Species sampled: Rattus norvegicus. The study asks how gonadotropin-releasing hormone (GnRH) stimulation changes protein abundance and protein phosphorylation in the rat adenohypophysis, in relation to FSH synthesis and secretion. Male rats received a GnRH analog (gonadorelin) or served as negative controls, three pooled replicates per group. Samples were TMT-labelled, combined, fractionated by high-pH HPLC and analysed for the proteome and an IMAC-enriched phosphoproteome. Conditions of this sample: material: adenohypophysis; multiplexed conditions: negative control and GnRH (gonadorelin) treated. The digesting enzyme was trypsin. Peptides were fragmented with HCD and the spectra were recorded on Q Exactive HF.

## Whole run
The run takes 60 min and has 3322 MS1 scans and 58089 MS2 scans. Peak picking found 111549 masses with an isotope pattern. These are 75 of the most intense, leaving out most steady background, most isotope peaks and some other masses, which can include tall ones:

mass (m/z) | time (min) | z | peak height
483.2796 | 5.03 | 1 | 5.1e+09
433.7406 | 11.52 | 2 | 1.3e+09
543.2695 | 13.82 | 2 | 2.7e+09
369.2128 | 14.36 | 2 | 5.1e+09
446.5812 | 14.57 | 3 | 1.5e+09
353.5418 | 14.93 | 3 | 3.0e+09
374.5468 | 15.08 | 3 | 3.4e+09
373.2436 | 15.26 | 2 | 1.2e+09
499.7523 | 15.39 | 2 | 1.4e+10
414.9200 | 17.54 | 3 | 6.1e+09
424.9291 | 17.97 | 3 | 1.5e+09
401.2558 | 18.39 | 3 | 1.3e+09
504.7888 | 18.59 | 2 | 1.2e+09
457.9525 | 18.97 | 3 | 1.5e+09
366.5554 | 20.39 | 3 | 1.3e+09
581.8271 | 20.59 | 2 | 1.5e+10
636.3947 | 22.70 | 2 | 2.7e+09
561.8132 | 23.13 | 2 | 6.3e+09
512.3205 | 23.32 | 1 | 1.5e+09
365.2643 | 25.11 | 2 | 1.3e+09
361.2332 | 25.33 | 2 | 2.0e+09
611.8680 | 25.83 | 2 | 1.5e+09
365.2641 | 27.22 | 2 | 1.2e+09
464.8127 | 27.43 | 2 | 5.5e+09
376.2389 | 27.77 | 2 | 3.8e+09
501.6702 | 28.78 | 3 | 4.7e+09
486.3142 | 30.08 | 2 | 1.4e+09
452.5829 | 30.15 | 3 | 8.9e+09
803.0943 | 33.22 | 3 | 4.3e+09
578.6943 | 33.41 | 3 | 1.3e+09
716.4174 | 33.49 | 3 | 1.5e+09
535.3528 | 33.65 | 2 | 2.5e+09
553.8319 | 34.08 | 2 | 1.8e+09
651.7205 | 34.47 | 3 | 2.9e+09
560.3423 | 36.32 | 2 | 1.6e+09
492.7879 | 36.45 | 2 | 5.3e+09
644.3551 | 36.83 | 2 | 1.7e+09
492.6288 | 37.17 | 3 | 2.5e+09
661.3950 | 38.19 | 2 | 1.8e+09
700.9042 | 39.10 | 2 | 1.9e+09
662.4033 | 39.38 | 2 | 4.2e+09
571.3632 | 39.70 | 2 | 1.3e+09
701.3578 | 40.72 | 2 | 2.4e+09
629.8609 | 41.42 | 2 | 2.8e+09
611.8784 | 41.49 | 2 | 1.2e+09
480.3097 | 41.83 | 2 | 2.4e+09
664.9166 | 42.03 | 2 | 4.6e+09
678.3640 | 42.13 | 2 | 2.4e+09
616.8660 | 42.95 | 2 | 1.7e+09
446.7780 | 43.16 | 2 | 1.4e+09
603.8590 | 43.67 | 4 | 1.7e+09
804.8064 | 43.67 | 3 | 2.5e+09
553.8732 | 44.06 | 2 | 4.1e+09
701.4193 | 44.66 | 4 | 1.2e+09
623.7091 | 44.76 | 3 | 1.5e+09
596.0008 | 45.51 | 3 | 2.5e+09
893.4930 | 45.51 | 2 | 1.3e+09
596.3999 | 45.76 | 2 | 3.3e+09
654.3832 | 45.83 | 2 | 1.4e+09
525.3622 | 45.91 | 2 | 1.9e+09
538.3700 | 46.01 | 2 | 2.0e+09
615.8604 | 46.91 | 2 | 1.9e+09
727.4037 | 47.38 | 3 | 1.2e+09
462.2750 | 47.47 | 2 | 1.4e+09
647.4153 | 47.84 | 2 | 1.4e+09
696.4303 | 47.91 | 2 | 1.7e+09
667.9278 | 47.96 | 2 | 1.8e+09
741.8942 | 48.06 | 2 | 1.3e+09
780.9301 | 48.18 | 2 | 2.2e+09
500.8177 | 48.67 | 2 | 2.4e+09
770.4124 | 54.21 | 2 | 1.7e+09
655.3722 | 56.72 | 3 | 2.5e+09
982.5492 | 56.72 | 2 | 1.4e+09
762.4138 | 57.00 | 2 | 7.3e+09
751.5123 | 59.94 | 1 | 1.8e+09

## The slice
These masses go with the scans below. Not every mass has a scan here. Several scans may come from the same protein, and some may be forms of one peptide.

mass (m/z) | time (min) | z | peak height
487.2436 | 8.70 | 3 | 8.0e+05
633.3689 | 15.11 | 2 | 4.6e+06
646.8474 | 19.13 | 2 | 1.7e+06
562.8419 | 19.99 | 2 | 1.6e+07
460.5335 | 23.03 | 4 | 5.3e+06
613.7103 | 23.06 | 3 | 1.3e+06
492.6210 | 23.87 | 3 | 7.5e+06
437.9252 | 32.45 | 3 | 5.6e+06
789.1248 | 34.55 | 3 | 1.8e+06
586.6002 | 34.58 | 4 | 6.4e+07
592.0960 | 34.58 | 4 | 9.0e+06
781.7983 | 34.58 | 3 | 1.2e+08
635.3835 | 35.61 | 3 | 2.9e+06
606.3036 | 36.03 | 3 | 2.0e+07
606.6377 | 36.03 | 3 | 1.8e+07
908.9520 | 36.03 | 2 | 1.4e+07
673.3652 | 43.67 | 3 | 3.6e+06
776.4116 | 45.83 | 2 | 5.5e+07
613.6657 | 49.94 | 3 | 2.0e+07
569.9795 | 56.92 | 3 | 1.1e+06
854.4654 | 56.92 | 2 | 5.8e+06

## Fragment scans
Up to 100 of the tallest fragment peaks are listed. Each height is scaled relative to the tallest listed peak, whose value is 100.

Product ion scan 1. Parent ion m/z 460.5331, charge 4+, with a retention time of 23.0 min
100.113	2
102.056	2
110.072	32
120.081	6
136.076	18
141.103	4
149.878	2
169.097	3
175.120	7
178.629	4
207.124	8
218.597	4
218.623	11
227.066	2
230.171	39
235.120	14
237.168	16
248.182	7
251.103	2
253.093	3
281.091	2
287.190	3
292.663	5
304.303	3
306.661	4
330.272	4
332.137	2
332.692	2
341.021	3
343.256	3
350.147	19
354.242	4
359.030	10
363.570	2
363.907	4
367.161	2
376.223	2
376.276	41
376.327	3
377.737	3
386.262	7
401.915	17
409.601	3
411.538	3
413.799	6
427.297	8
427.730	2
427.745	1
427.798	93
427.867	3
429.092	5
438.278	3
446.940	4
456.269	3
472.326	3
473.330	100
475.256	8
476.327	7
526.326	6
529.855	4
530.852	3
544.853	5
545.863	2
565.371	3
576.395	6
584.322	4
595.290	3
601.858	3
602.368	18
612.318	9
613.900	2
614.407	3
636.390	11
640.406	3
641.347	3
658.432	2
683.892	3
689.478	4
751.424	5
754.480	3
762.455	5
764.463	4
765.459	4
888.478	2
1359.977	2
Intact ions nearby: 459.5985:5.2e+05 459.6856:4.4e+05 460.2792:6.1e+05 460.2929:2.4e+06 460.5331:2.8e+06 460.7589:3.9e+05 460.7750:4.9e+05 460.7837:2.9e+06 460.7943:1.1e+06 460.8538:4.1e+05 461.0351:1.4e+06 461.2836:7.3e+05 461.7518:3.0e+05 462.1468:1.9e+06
What each peak is: [(110.072, "Imm-H"), (136.076, "Imm-Y"), (207.124, "internal PH-CO"), (230.171, "tag ion"), (235.120, "internal PH"), (237.168, "y2 2+"), (253.093, "internal HD"), (287.190, "b1"), (350.147, "internal PHD"), (363.570, "b6 3+"), (376.276, "y1"), (401.915, "b7 3+"), (427.798, "b4 2+"), (456.269, "b8 3+"), (473.330, "y2"), (476.327, "b5 2+"), (544.853, "b6 2+"), (602.368, "b7 2+"), (636.390, "y3"), (683.892, "b8 2+"), (751.424, "y4"), (888.478, "y5")]
Rank 1: [TMT6plex]-GPLK[TMT6plex]PHDYPK[TMT6plex]
Probability: 99%

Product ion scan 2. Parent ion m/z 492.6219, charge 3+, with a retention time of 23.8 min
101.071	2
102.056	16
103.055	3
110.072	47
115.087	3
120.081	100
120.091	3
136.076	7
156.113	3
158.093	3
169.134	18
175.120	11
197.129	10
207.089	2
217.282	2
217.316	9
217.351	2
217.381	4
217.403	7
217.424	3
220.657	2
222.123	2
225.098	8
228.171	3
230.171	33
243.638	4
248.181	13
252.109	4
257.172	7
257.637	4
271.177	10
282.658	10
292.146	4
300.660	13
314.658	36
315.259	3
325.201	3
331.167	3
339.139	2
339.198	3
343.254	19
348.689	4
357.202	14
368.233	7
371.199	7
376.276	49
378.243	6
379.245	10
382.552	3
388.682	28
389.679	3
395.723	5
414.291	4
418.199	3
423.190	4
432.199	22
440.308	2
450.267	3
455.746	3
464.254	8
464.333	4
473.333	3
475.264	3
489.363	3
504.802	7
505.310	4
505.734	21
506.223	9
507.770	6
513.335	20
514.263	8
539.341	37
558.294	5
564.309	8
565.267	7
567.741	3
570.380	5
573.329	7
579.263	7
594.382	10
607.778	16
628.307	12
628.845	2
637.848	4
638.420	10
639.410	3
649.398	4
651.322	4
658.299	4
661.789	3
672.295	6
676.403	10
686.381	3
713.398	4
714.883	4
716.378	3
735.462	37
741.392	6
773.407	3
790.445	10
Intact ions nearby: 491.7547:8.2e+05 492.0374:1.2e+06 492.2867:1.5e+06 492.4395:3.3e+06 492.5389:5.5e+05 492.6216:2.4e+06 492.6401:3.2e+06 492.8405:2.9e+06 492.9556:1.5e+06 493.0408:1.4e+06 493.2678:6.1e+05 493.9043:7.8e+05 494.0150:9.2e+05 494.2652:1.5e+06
What each peak is: [(110.072, "Imm-H"), (136.076, "Imm-Y"), (230.171, "tag ion"), (257.637, "b2 2+"), (314.658, "b3 2+"), (368.233, "y4 2+"), (371.199, "b4 2+"), (376.276, "y1"), (450.267, "b2-CH4SO"), (514.263, "b2"), (539.341, "y2"), (564.309, "b3-CH4SO"), (628.307, "b3"), (713.398, "a4"), (735.462, "y4"), (741.392, "b4")]
Rank 1: [TMT6plex]-M[Oxidation]HNIPVYK[TMT6plex]
Probability: 99%

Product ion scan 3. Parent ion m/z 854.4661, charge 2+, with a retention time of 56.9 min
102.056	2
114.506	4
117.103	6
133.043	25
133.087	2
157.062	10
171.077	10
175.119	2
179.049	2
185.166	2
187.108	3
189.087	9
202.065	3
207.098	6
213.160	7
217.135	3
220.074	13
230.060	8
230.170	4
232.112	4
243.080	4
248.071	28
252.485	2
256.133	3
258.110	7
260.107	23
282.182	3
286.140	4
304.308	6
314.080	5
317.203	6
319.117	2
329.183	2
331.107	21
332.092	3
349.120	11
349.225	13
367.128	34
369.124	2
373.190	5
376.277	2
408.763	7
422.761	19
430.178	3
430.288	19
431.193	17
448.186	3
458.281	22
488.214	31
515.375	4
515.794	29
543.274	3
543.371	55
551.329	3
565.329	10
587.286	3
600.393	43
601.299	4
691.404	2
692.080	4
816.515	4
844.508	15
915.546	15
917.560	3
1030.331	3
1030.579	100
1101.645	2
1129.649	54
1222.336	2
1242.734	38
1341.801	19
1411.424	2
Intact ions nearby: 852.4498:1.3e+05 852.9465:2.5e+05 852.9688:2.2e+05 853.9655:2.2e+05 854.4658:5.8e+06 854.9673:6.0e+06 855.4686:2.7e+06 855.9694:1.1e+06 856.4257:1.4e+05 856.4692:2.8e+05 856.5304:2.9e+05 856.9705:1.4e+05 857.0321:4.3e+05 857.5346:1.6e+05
What each peak is: [(102.056, "y1-H2O"), (133.043, "Imm-C(cam)"), (185.166, "internal VL-CO"), (189.087, "y2-H2O"), (207.098, "y2"), (213.160, "internal VL"), (220.074, "internal C[Carbamidomethyl]S-CO"), (230.060, "internal C[Carbamidomethyl]S-H2O"), (230.170, "tag ion"), (232.112, "internal VC[Carbamidomethyl]-CO"), (248.071, "internal C[Carbamidomethyl]S"), (260.107, "internal VC[Carbamidomethyl]"), (286.140, "internal ADV"), (317.203, "b1"), (349.120, "y3-H2O"), (367.128, "y3"), (373.190, "internal LVC[Carbamidomethyl]"), (430.288, "b2"), (431.193, "internal PFAD"), (448.186, "y4-H2O"), (515.375, "a3"), (543.371, "b3"), (600.393, "b4"), (816.515, "a6"), (844.508, "b6"), (915.546, "b7"), (1030.579, "b8"), (1129.649, "b9"), (1242.734, "b10"), (1341.801, "b11")]
Rank 1: [TMT6plex]-SLLGPFADVLVC[Carbamidomethyl]ST
Probability: 99%

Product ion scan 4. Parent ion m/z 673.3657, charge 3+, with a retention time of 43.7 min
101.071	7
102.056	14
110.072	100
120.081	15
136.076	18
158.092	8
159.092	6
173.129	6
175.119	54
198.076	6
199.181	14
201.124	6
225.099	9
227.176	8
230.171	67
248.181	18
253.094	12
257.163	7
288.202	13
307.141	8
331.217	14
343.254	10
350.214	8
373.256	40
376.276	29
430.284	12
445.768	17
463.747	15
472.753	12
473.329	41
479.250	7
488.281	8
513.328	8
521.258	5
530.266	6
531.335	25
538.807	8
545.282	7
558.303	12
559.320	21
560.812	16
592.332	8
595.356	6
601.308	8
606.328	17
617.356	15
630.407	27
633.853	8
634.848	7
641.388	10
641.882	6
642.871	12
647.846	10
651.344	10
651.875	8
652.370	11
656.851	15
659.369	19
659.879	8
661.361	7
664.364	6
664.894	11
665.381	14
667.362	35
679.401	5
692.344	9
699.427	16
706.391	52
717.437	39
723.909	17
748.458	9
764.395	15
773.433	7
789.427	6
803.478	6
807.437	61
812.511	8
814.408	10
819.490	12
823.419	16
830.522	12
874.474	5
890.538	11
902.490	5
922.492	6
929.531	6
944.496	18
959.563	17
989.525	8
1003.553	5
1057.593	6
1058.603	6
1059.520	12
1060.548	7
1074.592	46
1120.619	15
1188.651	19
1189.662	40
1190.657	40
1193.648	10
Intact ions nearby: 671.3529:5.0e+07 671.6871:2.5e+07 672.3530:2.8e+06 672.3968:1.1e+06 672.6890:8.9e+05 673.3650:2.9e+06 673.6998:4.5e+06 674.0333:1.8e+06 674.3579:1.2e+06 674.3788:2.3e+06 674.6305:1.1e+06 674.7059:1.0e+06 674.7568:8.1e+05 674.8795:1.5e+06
What each peak is: [(102.056, "Imm-E"), (110.072, "Imm-H"), (120.081, "Imm-F"), (158.092, "y1-NH3"), (173.129, "internal VT-CO"), (175.119, "y1"), (201.124, "internal VT"), (225.099, "internal DH-CO"), (230.171, "tag ion"), (253.094, "internal DH"), (257.163, "y2-NH3"), (331.217, "b1"), (373.256, "y3"), (430.284, "b2"), (463.747, "y8-H2O 2+"), (472.753, "y8 2+"), (488.281, "y4"), (513.328, "b3-H2O"), (521.258, "y9-H2O 2+"), (530.266, "y9 2+"), (531.335, "b3"), (559.320, "y5"), (606.328, "b9 2+"), (630.407, "b4"), (647.846, "b10-H2O 2+"), (656.851, "b10 2+"), (667.362, "precursor-H2O 3+"), (699.427, "b5-H2O"), (706.391, "y6"), (717.437, "b5"), (789.427, "y7-H2O"), (807.437, "y7"), (812.511, "b6-H2O"), (814.408, "b13-H2O 2+"), (823.419, "b13 2+"), (830.522, "b6"), (922.492, "b15 2+"), (944.496, "y8"), (959.563, "b7"), (1059.520, "y9"), (1074.592, "b8"), (1193.648, "b9-H2O")]
Rank 1: [TMT6plex]-TVTVSLEDHTFADVVR
Probability: 99%

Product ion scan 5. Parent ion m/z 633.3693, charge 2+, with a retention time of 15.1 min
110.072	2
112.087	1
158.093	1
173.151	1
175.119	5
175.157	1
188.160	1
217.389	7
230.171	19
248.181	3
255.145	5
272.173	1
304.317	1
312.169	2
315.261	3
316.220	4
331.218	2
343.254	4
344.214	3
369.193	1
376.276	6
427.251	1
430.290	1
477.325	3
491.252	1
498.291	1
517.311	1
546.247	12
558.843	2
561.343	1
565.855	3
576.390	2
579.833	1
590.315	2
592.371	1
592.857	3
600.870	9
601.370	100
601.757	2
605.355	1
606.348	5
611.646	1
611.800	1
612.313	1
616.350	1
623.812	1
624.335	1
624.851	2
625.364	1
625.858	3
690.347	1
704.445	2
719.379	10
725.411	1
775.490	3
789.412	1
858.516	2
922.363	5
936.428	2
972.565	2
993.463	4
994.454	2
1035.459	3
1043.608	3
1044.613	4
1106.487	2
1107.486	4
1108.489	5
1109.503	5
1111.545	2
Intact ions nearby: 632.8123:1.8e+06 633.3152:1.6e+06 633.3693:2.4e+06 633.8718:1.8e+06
What each peak is: [(230.171, "tag ion"), (316.220, "a1"), (344.214, "b1"), (376.276, "y1"), (427.251, "b2-CH4SO"), (477.325, "y2"), (491.252, "b2"), (498.291, "b3-CH4SO"), (576.390, "y3"), (601.370, "precursor-CH4SO 2+"), (624.851, "precursor-NH3 2+"), (690.347, "b4"), (704.445, "y4"), (725.411, "b5-CH4SO"), (775.490, "y5"), (789.412, "b5")]
Rank 1: [TMT6plex]-NM[Oxidation]AQVTK[TMT6plex]
Probability: 90%

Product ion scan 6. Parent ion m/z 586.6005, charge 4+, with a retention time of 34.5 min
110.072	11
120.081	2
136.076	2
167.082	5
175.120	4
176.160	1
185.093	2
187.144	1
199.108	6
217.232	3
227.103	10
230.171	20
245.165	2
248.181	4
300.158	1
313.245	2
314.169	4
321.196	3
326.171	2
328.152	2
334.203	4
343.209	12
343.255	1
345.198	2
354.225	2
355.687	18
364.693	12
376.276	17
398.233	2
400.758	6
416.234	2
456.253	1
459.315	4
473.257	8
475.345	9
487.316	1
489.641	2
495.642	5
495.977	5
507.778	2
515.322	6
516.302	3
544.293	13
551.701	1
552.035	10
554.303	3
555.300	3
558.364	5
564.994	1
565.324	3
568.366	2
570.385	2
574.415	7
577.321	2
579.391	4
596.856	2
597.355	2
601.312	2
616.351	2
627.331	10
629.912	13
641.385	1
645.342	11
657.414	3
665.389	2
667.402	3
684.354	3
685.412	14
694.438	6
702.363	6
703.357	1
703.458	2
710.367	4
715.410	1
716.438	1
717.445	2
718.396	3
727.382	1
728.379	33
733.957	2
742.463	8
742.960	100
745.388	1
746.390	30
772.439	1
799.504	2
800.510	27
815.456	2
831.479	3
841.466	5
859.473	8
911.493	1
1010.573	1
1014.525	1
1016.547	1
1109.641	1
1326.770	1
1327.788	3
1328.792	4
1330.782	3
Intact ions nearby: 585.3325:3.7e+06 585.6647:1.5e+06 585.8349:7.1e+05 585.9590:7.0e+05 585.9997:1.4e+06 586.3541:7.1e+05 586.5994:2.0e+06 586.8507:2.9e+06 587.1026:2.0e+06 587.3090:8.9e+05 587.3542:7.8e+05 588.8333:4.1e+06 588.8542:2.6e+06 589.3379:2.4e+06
What each peak is: [(199.108, "internal PE-CO"), (227.103, "internal PE"), (230.171, "tag ion"), (326.171, "internal PEV"), (328.152, "internal PET"), (345.198, "b1"), (376.276, "y1"), (400.758, "y5 2+"), (416.234, "b2"), (459.315, "internal TK[TMT6plex]"), (473.257, "b3"), (475.345, "y2"), (495.642, "y9 3+"), (495.977, "y9 3+ isotope"), (516.302, "a4"), (544.293, "b4"), (570.385, "y6-H2O 2+"), (574.415, "y3"), (579.391, "y6 2+"), (627.331, "b5-H2O"), (629.912, "y7 2+"), (645.342, "b5"), (685.412, "internal PETK[TMT6plex]"), (694.438, "y8 2+"), (703.458, "y4"), (718.396, "a6"), (728.379, "b6-H2O"), (733.957, "y9-H2O 2+"), (742.960, "y9 2+"), (746.390, "b6"), (772.439, "b11 2+"), (799.504, "y10 2+"), (800.510, "y5"), (831.479, "a7"), (841.466, "b7-H2O"), (859.473, "b7")]
Rank 1: [TMT6plex]-DAGATTIPETK[TMT6plex]PEVVK[TMT6plex]
Probability: 99%

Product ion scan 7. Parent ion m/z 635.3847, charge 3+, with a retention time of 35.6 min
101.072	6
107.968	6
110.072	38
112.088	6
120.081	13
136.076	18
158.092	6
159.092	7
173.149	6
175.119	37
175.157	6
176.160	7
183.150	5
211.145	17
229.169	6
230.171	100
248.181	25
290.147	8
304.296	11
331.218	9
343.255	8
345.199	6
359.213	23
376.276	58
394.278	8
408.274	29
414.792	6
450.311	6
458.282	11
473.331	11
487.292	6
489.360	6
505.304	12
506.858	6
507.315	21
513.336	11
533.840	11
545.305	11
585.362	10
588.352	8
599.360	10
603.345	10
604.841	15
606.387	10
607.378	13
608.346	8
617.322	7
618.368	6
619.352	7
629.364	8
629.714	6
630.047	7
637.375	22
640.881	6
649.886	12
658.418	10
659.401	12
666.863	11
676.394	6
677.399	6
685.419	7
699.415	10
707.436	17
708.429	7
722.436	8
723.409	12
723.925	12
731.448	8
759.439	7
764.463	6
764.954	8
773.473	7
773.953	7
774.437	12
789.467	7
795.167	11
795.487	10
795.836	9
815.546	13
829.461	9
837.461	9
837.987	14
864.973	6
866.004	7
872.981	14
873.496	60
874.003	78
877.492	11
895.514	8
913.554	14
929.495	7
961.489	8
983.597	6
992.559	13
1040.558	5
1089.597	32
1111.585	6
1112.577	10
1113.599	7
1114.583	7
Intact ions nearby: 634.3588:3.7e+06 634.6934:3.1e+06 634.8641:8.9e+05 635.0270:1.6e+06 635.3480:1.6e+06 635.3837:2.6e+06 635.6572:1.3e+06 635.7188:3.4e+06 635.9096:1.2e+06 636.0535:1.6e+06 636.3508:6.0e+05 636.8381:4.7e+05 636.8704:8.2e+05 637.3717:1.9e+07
What each peak is: [(230.171, "tag ion"), (331.218, "a1"), (359.213, "b1"), (376.276, "y1"), (408.274, "b3 2+"), (458.282, "b2"), (507.315, "y2"), (533.840, "b6 2+"), (545.305, "y8 2+"), (599.360, "b7 2+"), (606.387, "y3"), (629.714, "precursor-NH3 3+"), (630.047, "precursor-NH3 3+ isotope"), (640.881, "b8-H2O 2+"), (649.886, "b8 2+"), (699.415, "b9 2+"), (707.436, "y4"), (723.925, "y9 2+"), (764.463, "y10-H2O 2+"), (764.954, "y10-NH3 2+"), (773.473, "y10 2+"), (815.546, "b3"), (877.492, "y6-H2O"), (992.559, "y7"), (1089.597, "y8")]
Rank 1: [TMT6plex]-EVK[TMT6plex]PPGMTVMK[TMT6plex]
Probability: 99%

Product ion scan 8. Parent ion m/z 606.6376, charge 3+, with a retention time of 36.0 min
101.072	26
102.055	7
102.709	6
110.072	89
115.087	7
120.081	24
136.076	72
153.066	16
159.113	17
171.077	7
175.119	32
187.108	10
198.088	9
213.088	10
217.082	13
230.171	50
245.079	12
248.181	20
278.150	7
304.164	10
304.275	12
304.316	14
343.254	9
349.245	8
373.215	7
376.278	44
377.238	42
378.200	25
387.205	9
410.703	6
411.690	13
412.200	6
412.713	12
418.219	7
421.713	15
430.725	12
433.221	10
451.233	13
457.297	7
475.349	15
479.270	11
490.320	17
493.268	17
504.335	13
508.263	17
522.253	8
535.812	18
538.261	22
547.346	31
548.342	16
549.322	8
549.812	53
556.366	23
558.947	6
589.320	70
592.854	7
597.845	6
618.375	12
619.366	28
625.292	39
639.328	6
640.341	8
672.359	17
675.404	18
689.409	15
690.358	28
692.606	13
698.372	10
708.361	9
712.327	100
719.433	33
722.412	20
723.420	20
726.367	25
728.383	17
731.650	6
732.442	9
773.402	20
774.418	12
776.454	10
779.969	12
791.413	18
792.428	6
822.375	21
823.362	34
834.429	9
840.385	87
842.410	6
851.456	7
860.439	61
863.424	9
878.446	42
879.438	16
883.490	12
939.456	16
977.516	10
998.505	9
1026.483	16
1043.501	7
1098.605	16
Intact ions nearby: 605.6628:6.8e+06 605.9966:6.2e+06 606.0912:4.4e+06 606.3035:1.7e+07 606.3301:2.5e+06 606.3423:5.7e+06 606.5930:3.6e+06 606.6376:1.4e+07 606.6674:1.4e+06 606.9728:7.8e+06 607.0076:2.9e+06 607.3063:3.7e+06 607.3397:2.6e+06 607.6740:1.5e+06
What each peak is: [(101.072, "Imm-Q"), (102.055, "Imm-E"), (120.081, "Imm-F"), (175.119, "y1"), (230.171, "tag ion"), (304.164, "y2"), (349.245, "a1"), (377.238, "b1"), (411.690, "y7-H2O 2+"), (433.221, "y3-H2O"), (451.233, "y3"), (538.261, "y4"), (589.320, "b3"), (625.292, "y5"), (672.359, "b4-H2O"), (690.358, "b4"), (712.327, "y6"), (773.402, "b5-H2O"), (791.413, "b5"), (822.375, "y7-H2O"), (823.362, "y7-NH3"), (840.385, "y7"), (860.439, "b6-H2O"), (878.446, "b6"), (939.456, "y8"), (977.516, "b7"), (1026.483, "y9")]
Rank 1: [TMT6plex]-FPDTTSVQSSSFER isolated at M+1
Probability: 99%

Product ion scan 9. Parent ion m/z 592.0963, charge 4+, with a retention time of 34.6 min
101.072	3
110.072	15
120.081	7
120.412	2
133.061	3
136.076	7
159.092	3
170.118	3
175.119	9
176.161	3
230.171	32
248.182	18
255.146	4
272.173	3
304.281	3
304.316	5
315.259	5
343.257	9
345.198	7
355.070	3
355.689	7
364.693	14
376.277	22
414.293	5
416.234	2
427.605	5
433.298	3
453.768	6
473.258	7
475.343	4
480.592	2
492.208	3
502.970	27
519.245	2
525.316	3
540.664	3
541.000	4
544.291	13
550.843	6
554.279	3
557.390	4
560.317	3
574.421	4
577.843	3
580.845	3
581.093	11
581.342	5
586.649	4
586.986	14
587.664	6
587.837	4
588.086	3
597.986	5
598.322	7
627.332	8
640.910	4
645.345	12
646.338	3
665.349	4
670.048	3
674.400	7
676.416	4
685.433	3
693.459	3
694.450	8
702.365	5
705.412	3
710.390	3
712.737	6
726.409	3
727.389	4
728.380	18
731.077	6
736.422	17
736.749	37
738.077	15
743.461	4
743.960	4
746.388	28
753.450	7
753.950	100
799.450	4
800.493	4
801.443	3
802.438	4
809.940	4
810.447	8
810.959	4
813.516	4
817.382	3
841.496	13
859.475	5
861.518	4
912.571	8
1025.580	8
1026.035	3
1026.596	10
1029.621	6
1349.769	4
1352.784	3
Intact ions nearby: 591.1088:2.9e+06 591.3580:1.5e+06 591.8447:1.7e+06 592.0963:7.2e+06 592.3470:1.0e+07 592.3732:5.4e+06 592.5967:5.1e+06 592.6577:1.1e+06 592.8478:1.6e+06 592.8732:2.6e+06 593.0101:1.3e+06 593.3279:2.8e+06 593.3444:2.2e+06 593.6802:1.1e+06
What each peak is: no ion series assigned
Rank 1: no peptide assigned

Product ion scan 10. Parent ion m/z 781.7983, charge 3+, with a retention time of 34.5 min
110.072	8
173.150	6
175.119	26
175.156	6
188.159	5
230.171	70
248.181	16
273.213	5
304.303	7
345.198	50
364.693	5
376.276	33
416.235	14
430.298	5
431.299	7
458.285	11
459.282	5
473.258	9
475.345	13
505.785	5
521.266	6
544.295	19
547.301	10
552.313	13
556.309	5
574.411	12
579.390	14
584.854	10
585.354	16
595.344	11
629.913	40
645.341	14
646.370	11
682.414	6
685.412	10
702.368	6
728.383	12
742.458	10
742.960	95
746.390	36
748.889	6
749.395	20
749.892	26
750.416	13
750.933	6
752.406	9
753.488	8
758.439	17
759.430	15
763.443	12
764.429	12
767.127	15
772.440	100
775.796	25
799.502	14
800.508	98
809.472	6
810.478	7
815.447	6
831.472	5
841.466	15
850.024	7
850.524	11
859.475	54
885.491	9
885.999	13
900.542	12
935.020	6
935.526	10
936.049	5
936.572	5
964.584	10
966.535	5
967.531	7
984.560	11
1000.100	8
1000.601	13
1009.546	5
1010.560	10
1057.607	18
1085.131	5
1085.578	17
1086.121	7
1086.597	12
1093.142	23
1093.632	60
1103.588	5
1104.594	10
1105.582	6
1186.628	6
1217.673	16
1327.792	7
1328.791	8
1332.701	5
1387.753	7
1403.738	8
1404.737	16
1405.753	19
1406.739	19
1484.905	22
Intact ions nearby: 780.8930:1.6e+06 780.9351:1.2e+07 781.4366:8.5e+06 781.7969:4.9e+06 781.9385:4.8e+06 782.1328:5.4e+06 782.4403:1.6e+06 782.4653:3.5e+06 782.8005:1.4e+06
The same neutral mass as scan 6, in a different charge state and at about the same time. Recurring here: scan 6's y1, y2, y3, y5, y6 2+, y7 2+, y9 2+ and y10 2+.
What each peak is: [(230.171, "tag ion"), (345.198, "b1"), (376.276, "y1"), (416.235, "b2"), (473.258, "b3"), (475.345, "y2"), (544.295, "b4"), (574.411, "y3"), (579.390, "y6 2+"), (629.913, "y7 2+"), (645.341, "b5"), (685.412, "internal PETK[TMT6plex]"), (728.383, "b6-H2O"), (742.960, "y9 2+"), (746.390, "b6"), (763.443, "b11-H2O 2+"), (772.440, "b11 2+"), (775.796, "precursor-H2O 3+"), (799.502, "y10 2+"), (800.508, "y5"), (841.466, "b7-H2O"), (850.024, "y11 2+"), (850.524, "y11 2+ isotope"), (859.475, "b7"), (885.491, "b13 2+"), (885.999, "b13 2+ isotope"), (900.542, "y12 2+"), (935.020, "b14 2+"), (935.526, "b14 2+ isotope"), (964.584, "y14 2+"), (984.560, "b15 2+"), (1000.100, "y15 2+"), (1000.601, "y15 2+ isotope"), (1085.578, "b9"), (1186.628, "b10"), (1484.905, "y9")]
Rank 1: [TMT6plex]-DAGATTIPETK[TMT6plex]PEVVK[TMT6plex]
Probability: 99%

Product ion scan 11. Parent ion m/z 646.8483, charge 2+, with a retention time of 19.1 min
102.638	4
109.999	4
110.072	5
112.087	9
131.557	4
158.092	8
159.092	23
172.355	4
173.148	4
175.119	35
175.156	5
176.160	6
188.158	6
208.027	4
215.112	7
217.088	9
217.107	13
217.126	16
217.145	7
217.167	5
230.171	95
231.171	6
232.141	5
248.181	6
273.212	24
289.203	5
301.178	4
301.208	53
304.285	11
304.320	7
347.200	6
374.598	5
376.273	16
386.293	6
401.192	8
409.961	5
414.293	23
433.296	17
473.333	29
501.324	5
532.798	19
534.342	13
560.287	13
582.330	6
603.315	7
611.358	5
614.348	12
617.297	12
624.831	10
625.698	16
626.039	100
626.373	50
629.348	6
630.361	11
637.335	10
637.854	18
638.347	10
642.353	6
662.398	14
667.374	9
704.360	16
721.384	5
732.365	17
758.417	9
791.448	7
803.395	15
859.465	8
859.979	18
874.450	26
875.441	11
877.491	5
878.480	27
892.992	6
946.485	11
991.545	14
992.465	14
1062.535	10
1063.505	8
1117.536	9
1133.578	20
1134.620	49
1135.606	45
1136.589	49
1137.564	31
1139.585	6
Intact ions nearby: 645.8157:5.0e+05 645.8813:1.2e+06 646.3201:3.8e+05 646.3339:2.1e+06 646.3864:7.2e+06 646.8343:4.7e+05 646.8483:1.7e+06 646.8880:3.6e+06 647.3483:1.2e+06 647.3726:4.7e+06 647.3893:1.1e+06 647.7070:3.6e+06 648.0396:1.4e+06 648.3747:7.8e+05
What each peak is: [(112.087, "Imm-R-NH3"), (158.092, "y1-NH3"), (175.119, "y1"), (230.171, "tag ion"), (273.212, "a1"), (301.208, "b1"), (347.200, "y3"), (603.315, "b4"), (704.360, "b5"), (946.485, "b7")]
Rank 1: [TMT6plex]-AAAC[Carbamidomethyl]TLETAR
Probability: 55%
Probably co-isolated: [TMT6plex]-AISEQTGK[TMT6plex]/2 at m/z 646.39, with y1 376.273, b2 414.293, y2 433.296, b3 501.324, y3 534.342, y5 791.448, y6 878.480

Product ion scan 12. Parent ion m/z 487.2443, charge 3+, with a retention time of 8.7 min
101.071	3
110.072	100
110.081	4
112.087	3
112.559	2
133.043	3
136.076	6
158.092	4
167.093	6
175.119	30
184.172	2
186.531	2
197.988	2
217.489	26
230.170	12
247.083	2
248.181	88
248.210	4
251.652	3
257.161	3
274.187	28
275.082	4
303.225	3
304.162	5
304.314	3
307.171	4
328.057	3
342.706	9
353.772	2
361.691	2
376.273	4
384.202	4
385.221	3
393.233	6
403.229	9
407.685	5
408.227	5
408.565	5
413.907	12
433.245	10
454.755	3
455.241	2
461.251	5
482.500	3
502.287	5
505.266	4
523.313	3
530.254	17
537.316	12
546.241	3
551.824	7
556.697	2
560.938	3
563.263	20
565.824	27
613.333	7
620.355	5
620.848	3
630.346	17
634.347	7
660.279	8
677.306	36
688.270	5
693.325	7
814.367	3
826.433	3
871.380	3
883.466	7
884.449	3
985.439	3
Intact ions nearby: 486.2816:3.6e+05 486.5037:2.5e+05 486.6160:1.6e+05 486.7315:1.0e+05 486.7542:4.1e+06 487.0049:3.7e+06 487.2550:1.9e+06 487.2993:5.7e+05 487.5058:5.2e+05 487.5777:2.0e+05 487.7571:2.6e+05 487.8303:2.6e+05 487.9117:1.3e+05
What each peak is: [(101.071, "Imm-Q"), (110.072, "Imm-H"), (112.087, "Imm-R-NH3"), (136.076, "Imm-Y"), (158.092, "y1-NH3"), (175.119, "y1"), (230.170, "tag ion"), (304.162, "y2"), (384.202, "b6 2+"), (502.287, "b4"), (505.266, "b8-H2O 2+"), (530.254, "y4"), (630.346, "b5"), (693.325, "y5")]
Rank 1: [TMT6plex]-GSGAQHYPEER
Probability: 65%

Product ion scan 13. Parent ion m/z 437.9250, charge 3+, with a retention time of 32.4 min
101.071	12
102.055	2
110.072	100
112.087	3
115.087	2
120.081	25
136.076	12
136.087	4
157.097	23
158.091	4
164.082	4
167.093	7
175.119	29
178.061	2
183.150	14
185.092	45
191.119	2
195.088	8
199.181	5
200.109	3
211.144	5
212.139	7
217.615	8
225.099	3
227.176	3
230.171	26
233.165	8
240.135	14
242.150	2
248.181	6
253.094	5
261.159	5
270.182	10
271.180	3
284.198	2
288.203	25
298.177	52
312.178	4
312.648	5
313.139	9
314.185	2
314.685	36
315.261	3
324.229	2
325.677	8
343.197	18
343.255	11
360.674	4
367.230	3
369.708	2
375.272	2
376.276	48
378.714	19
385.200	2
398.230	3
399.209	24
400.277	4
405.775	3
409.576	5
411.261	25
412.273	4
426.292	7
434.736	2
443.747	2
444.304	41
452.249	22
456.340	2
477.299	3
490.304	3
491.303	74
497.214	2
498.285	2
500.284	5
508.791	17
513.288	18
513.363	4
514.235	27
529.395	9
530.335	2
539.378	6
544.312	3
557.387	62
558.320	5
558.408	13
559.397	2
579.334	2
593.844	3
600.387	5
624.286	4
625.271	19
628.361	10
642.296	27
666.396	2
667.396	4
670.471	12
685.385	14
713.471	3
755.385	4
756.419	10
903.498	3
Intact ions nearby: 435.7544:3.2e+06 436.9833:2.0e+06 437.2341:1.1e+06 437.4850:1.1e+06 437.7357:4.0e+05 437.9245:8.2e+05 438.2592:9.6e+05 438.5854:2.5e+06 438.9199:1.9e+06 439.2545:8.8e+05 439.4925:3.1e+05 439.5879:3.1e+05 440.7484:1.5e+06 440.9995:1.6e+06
What each peak is: [(101.071, "Imm-Q"), (110.072, "Imm-H"), (112.087, "Imm-R-NH3"), (158.091, "y1-NH3"), (175.119, "y1"), (200.109, "y3 2+"), (230.171, "tag ion"), (312.178, "y2"), (312.648, "y5-H2O 2+"), (313.139, "y5-NH3 2+"), (315.261, "a1"), (343.255, "b1"), (399.209, "y3"), (426.292, "b2-H2O"), (434.736, "y7 2+"), (444.304, "b2"), (497.214, "y4-NH3"), (514.235, "y4"), (529.395, "a3"), (539.378, "b3-H2O"), (557.387, "b3"), (624.286, "y5-H2O"), (625.271, "y5-NH3"), (642.296, "y5"), (670.471, "b4"), (755.385, "y6")]
Rank 1: [TMT6plex]-LTLLQDSHR
Probability: 99%

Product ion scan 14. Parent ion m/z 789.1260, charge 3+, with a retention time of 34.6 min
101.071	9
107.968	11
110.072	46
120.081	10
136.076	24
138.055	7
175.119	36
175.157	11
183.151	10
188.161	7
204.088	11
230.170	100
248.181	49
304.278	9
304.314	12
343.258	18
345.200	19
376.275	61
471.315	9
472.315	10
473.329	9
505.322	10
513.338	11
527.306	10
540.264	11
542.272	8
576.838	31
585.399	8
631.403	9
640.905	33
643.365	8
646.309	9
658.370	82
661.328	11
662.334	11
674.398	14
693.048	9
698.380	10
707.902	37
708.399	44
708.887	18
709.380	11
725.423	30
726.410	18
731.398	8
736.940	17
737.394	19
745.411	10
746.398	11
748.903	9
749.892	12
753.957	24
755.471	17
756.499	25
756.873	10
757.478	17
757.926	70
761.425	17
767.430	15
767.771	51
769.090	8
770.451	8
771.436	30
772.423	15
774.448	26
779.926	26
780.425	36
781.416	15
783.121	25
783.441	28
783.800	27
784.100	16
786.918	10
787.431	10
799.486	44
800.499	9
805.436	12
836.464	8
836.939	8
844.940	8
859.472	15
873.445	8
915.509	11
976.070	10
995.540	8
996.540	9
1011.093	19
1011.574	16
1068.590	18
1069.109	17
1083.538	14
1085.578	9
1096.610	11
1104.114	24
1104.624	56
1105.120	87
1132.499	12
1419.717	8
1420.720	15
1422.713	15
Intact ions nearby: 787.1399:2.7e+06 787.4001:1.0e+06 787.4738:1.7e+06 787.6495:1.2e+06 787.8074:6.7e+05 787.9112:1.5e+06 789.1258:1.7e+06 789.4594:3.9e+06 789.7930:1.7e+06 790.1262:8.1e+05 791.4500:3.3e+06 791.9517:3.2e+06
What each peak is: no ion series assigned
Rank 1: unassigned

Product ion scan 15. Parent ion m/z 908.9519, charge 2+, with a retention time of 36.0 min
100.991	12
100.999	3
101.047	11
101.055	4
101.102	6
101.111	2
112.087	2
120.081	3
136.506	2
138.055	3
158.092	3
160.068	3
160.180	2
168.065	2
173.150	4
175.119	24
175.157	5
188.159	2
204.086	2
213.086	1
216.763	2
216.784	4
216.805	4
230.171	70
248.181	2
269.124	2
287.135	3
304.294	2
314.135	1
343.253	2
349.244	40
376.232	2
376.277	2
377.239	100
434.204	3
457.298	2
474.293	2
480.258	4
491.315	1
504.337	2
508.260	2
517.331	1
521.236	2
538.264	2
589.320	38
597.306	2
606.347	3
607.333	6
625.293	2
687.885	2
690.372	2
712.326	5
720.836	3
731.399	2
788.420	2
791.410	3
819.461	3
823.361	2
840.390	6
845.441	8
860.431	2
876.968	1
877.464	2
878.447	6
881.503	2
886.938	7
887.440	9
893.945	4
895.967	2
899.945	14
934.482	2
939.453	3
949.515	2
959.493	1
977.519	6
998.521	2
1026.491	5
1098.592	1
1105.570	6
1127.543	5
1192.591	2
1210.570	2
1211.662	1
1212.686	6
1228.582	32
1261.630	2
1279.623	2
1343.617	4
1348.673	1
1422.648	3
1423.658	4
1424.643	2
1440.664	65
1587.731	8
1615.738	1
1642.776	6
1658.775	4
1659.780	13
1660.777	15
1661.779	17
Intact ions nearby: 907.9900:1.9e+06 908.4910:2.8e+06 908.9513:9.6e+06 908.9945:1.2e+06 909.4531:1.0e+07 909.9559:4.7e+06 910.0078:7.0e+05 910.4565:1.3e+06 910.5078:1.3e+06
What each peak is: [(112.087, "Imm-R-NH3"), (120.081, "Imm-F"), (158.092, "y1-NH3"), (175.119, "y1"), (213.086, "internal PD"), (230.171, "tag ion"), (287.135, "y2-NH3"), (314.135, "internal PDT"), (349.244, "a1"), (377.239, "b1"), (434.204, "y3-NH3"), (474.293, "b2"), (521.236, "y4-NH3"), (538.264, "y4"), (589.320, "b3"), (625.293, "y5"), (690.372, "b4"), (712.326, "y6"), (720.836, "y13 2+"), (791.410, "b5"), (823.361, "y7-NH3"), (840.390, "y7"), (860.431, "b6-H2O"), (878.447, "b6"), (899.945, "precursor-H2O 2+"), (939.453, "y8"), (949.515, "a7"), (959.493, "b7-H2O"), (977.519, "b7"), (1026.491, "y9"), (1105.570, "b8"), (1127.543, "y10"), (1192.591, "b9"), (1210.570, "y11-H2O"), (1228.582, "y11"), (1261.630, "b10-H2O"), (1279.623, "b10"), (1343.617, "y12"), (1348.673, "b11-H2O"), (1422.648, "y13-H2O"), (1423.658, "y13-NH3"), (1440.664, "y13"), (1642.776, "b13")]
Rank 1: [TMT6plex]-FPDTTSVQSSSFER
Probability: 99%

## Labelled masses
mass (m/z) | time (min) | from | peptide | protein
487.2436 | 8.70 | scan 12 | [TMT6plex]-GSGAQHYPEER (uncertain) | Sltm, if the peptide is right
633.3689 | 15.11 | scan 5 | [TMT6plex]-NM[Oxidation]AQVTK[TMT6plex] | Chmp1a
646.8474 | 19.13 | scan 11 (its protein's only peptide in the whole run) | [TMT6plex]-AAAC[Carbamidomethyl]TLETAR (uncertain) | N6amt1, if the peptide is right (rests on one peptide)
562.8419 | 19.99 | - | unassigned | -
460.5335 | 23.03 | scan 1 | [TMT6plex]-GPLK[TMT6plex]PHDYPK[TMT6plex] | Phyh
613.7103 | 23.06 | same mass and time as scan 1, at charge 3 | [TMT6plex]-GPLK[TMT6plex]PHDYPK[TMT6plex] | Phyh
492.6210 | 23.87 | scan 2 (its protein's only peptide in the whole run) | [TMT6plex]-M[Oxidation]HNIPVYK[TMT6plex] | Mrpl49 (rests on one peptide)
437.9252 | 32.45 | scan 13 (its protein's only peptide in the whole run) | [TMT6plex]-LTLLQDSHR | Gcfc2 (rests on one peptide)
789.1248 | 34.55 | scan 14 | unassigned | -
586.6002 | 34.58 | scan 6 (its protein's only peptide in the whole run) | [TMT6plex]-DAGATTIPETK[TMT6plex]PEVVK[TMT6plex] | Hmgn5 (rests on one peptide)
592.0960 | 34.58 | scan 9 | unassigned | -
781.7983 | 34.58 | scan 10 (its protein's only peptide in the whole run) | [TMT6plex]-DAGATTIPETK[TMT6plex]PEVVK[TMT6plex] | Hmgn5 (rests on one peptide)
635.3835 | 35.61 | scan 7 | [TMT6plex]-EVK[TMT6plex]PPGMTVMK[TMT6plex] | Phyh
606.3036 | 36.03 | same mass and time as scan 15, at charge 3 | [TMT6plex]-FPDTTSVQSSSFER | Sltm
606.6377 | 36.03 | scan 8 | [TMT6plex]-FPDTTSVQSSSFER isolated at M+1 | Sltm
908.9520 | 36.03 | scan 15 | [TMT6plex]-FPDTTSVQSSSFER | Sltm
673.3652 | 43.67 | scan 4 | [TMT6plex]-TVTVSLEDHTFADVVR | Pomgnt2
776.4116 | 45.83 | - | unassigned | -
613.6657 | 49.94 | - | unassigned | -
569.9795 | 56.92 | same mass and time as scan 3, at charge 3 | [TMT6plex]-SLLGPFADVLVC[Carbamidomethyl]ST | Pomgnt2
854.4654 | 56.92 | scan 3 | [TMT6plex]-SLLGPFADVLVC[Carbamidomethyl]ST | Pomgnt2

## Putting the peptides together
- Scans 1 and 7: 2 peptides of Phytanoyl-CoA dioxygenase, peroxisomal (Phyh, P57093). These scans cover residues 92-102 and 215-224 of its 338 residues.
- Scans 3 and 4: 2 peptides of Protein O-linked-mannose beta-1,4-N-acetylglucosaminyltransferase 2 (Pomgnt2, Q5NDF0). These scans cover residues 318-333 and 567-580 of its 580 residues.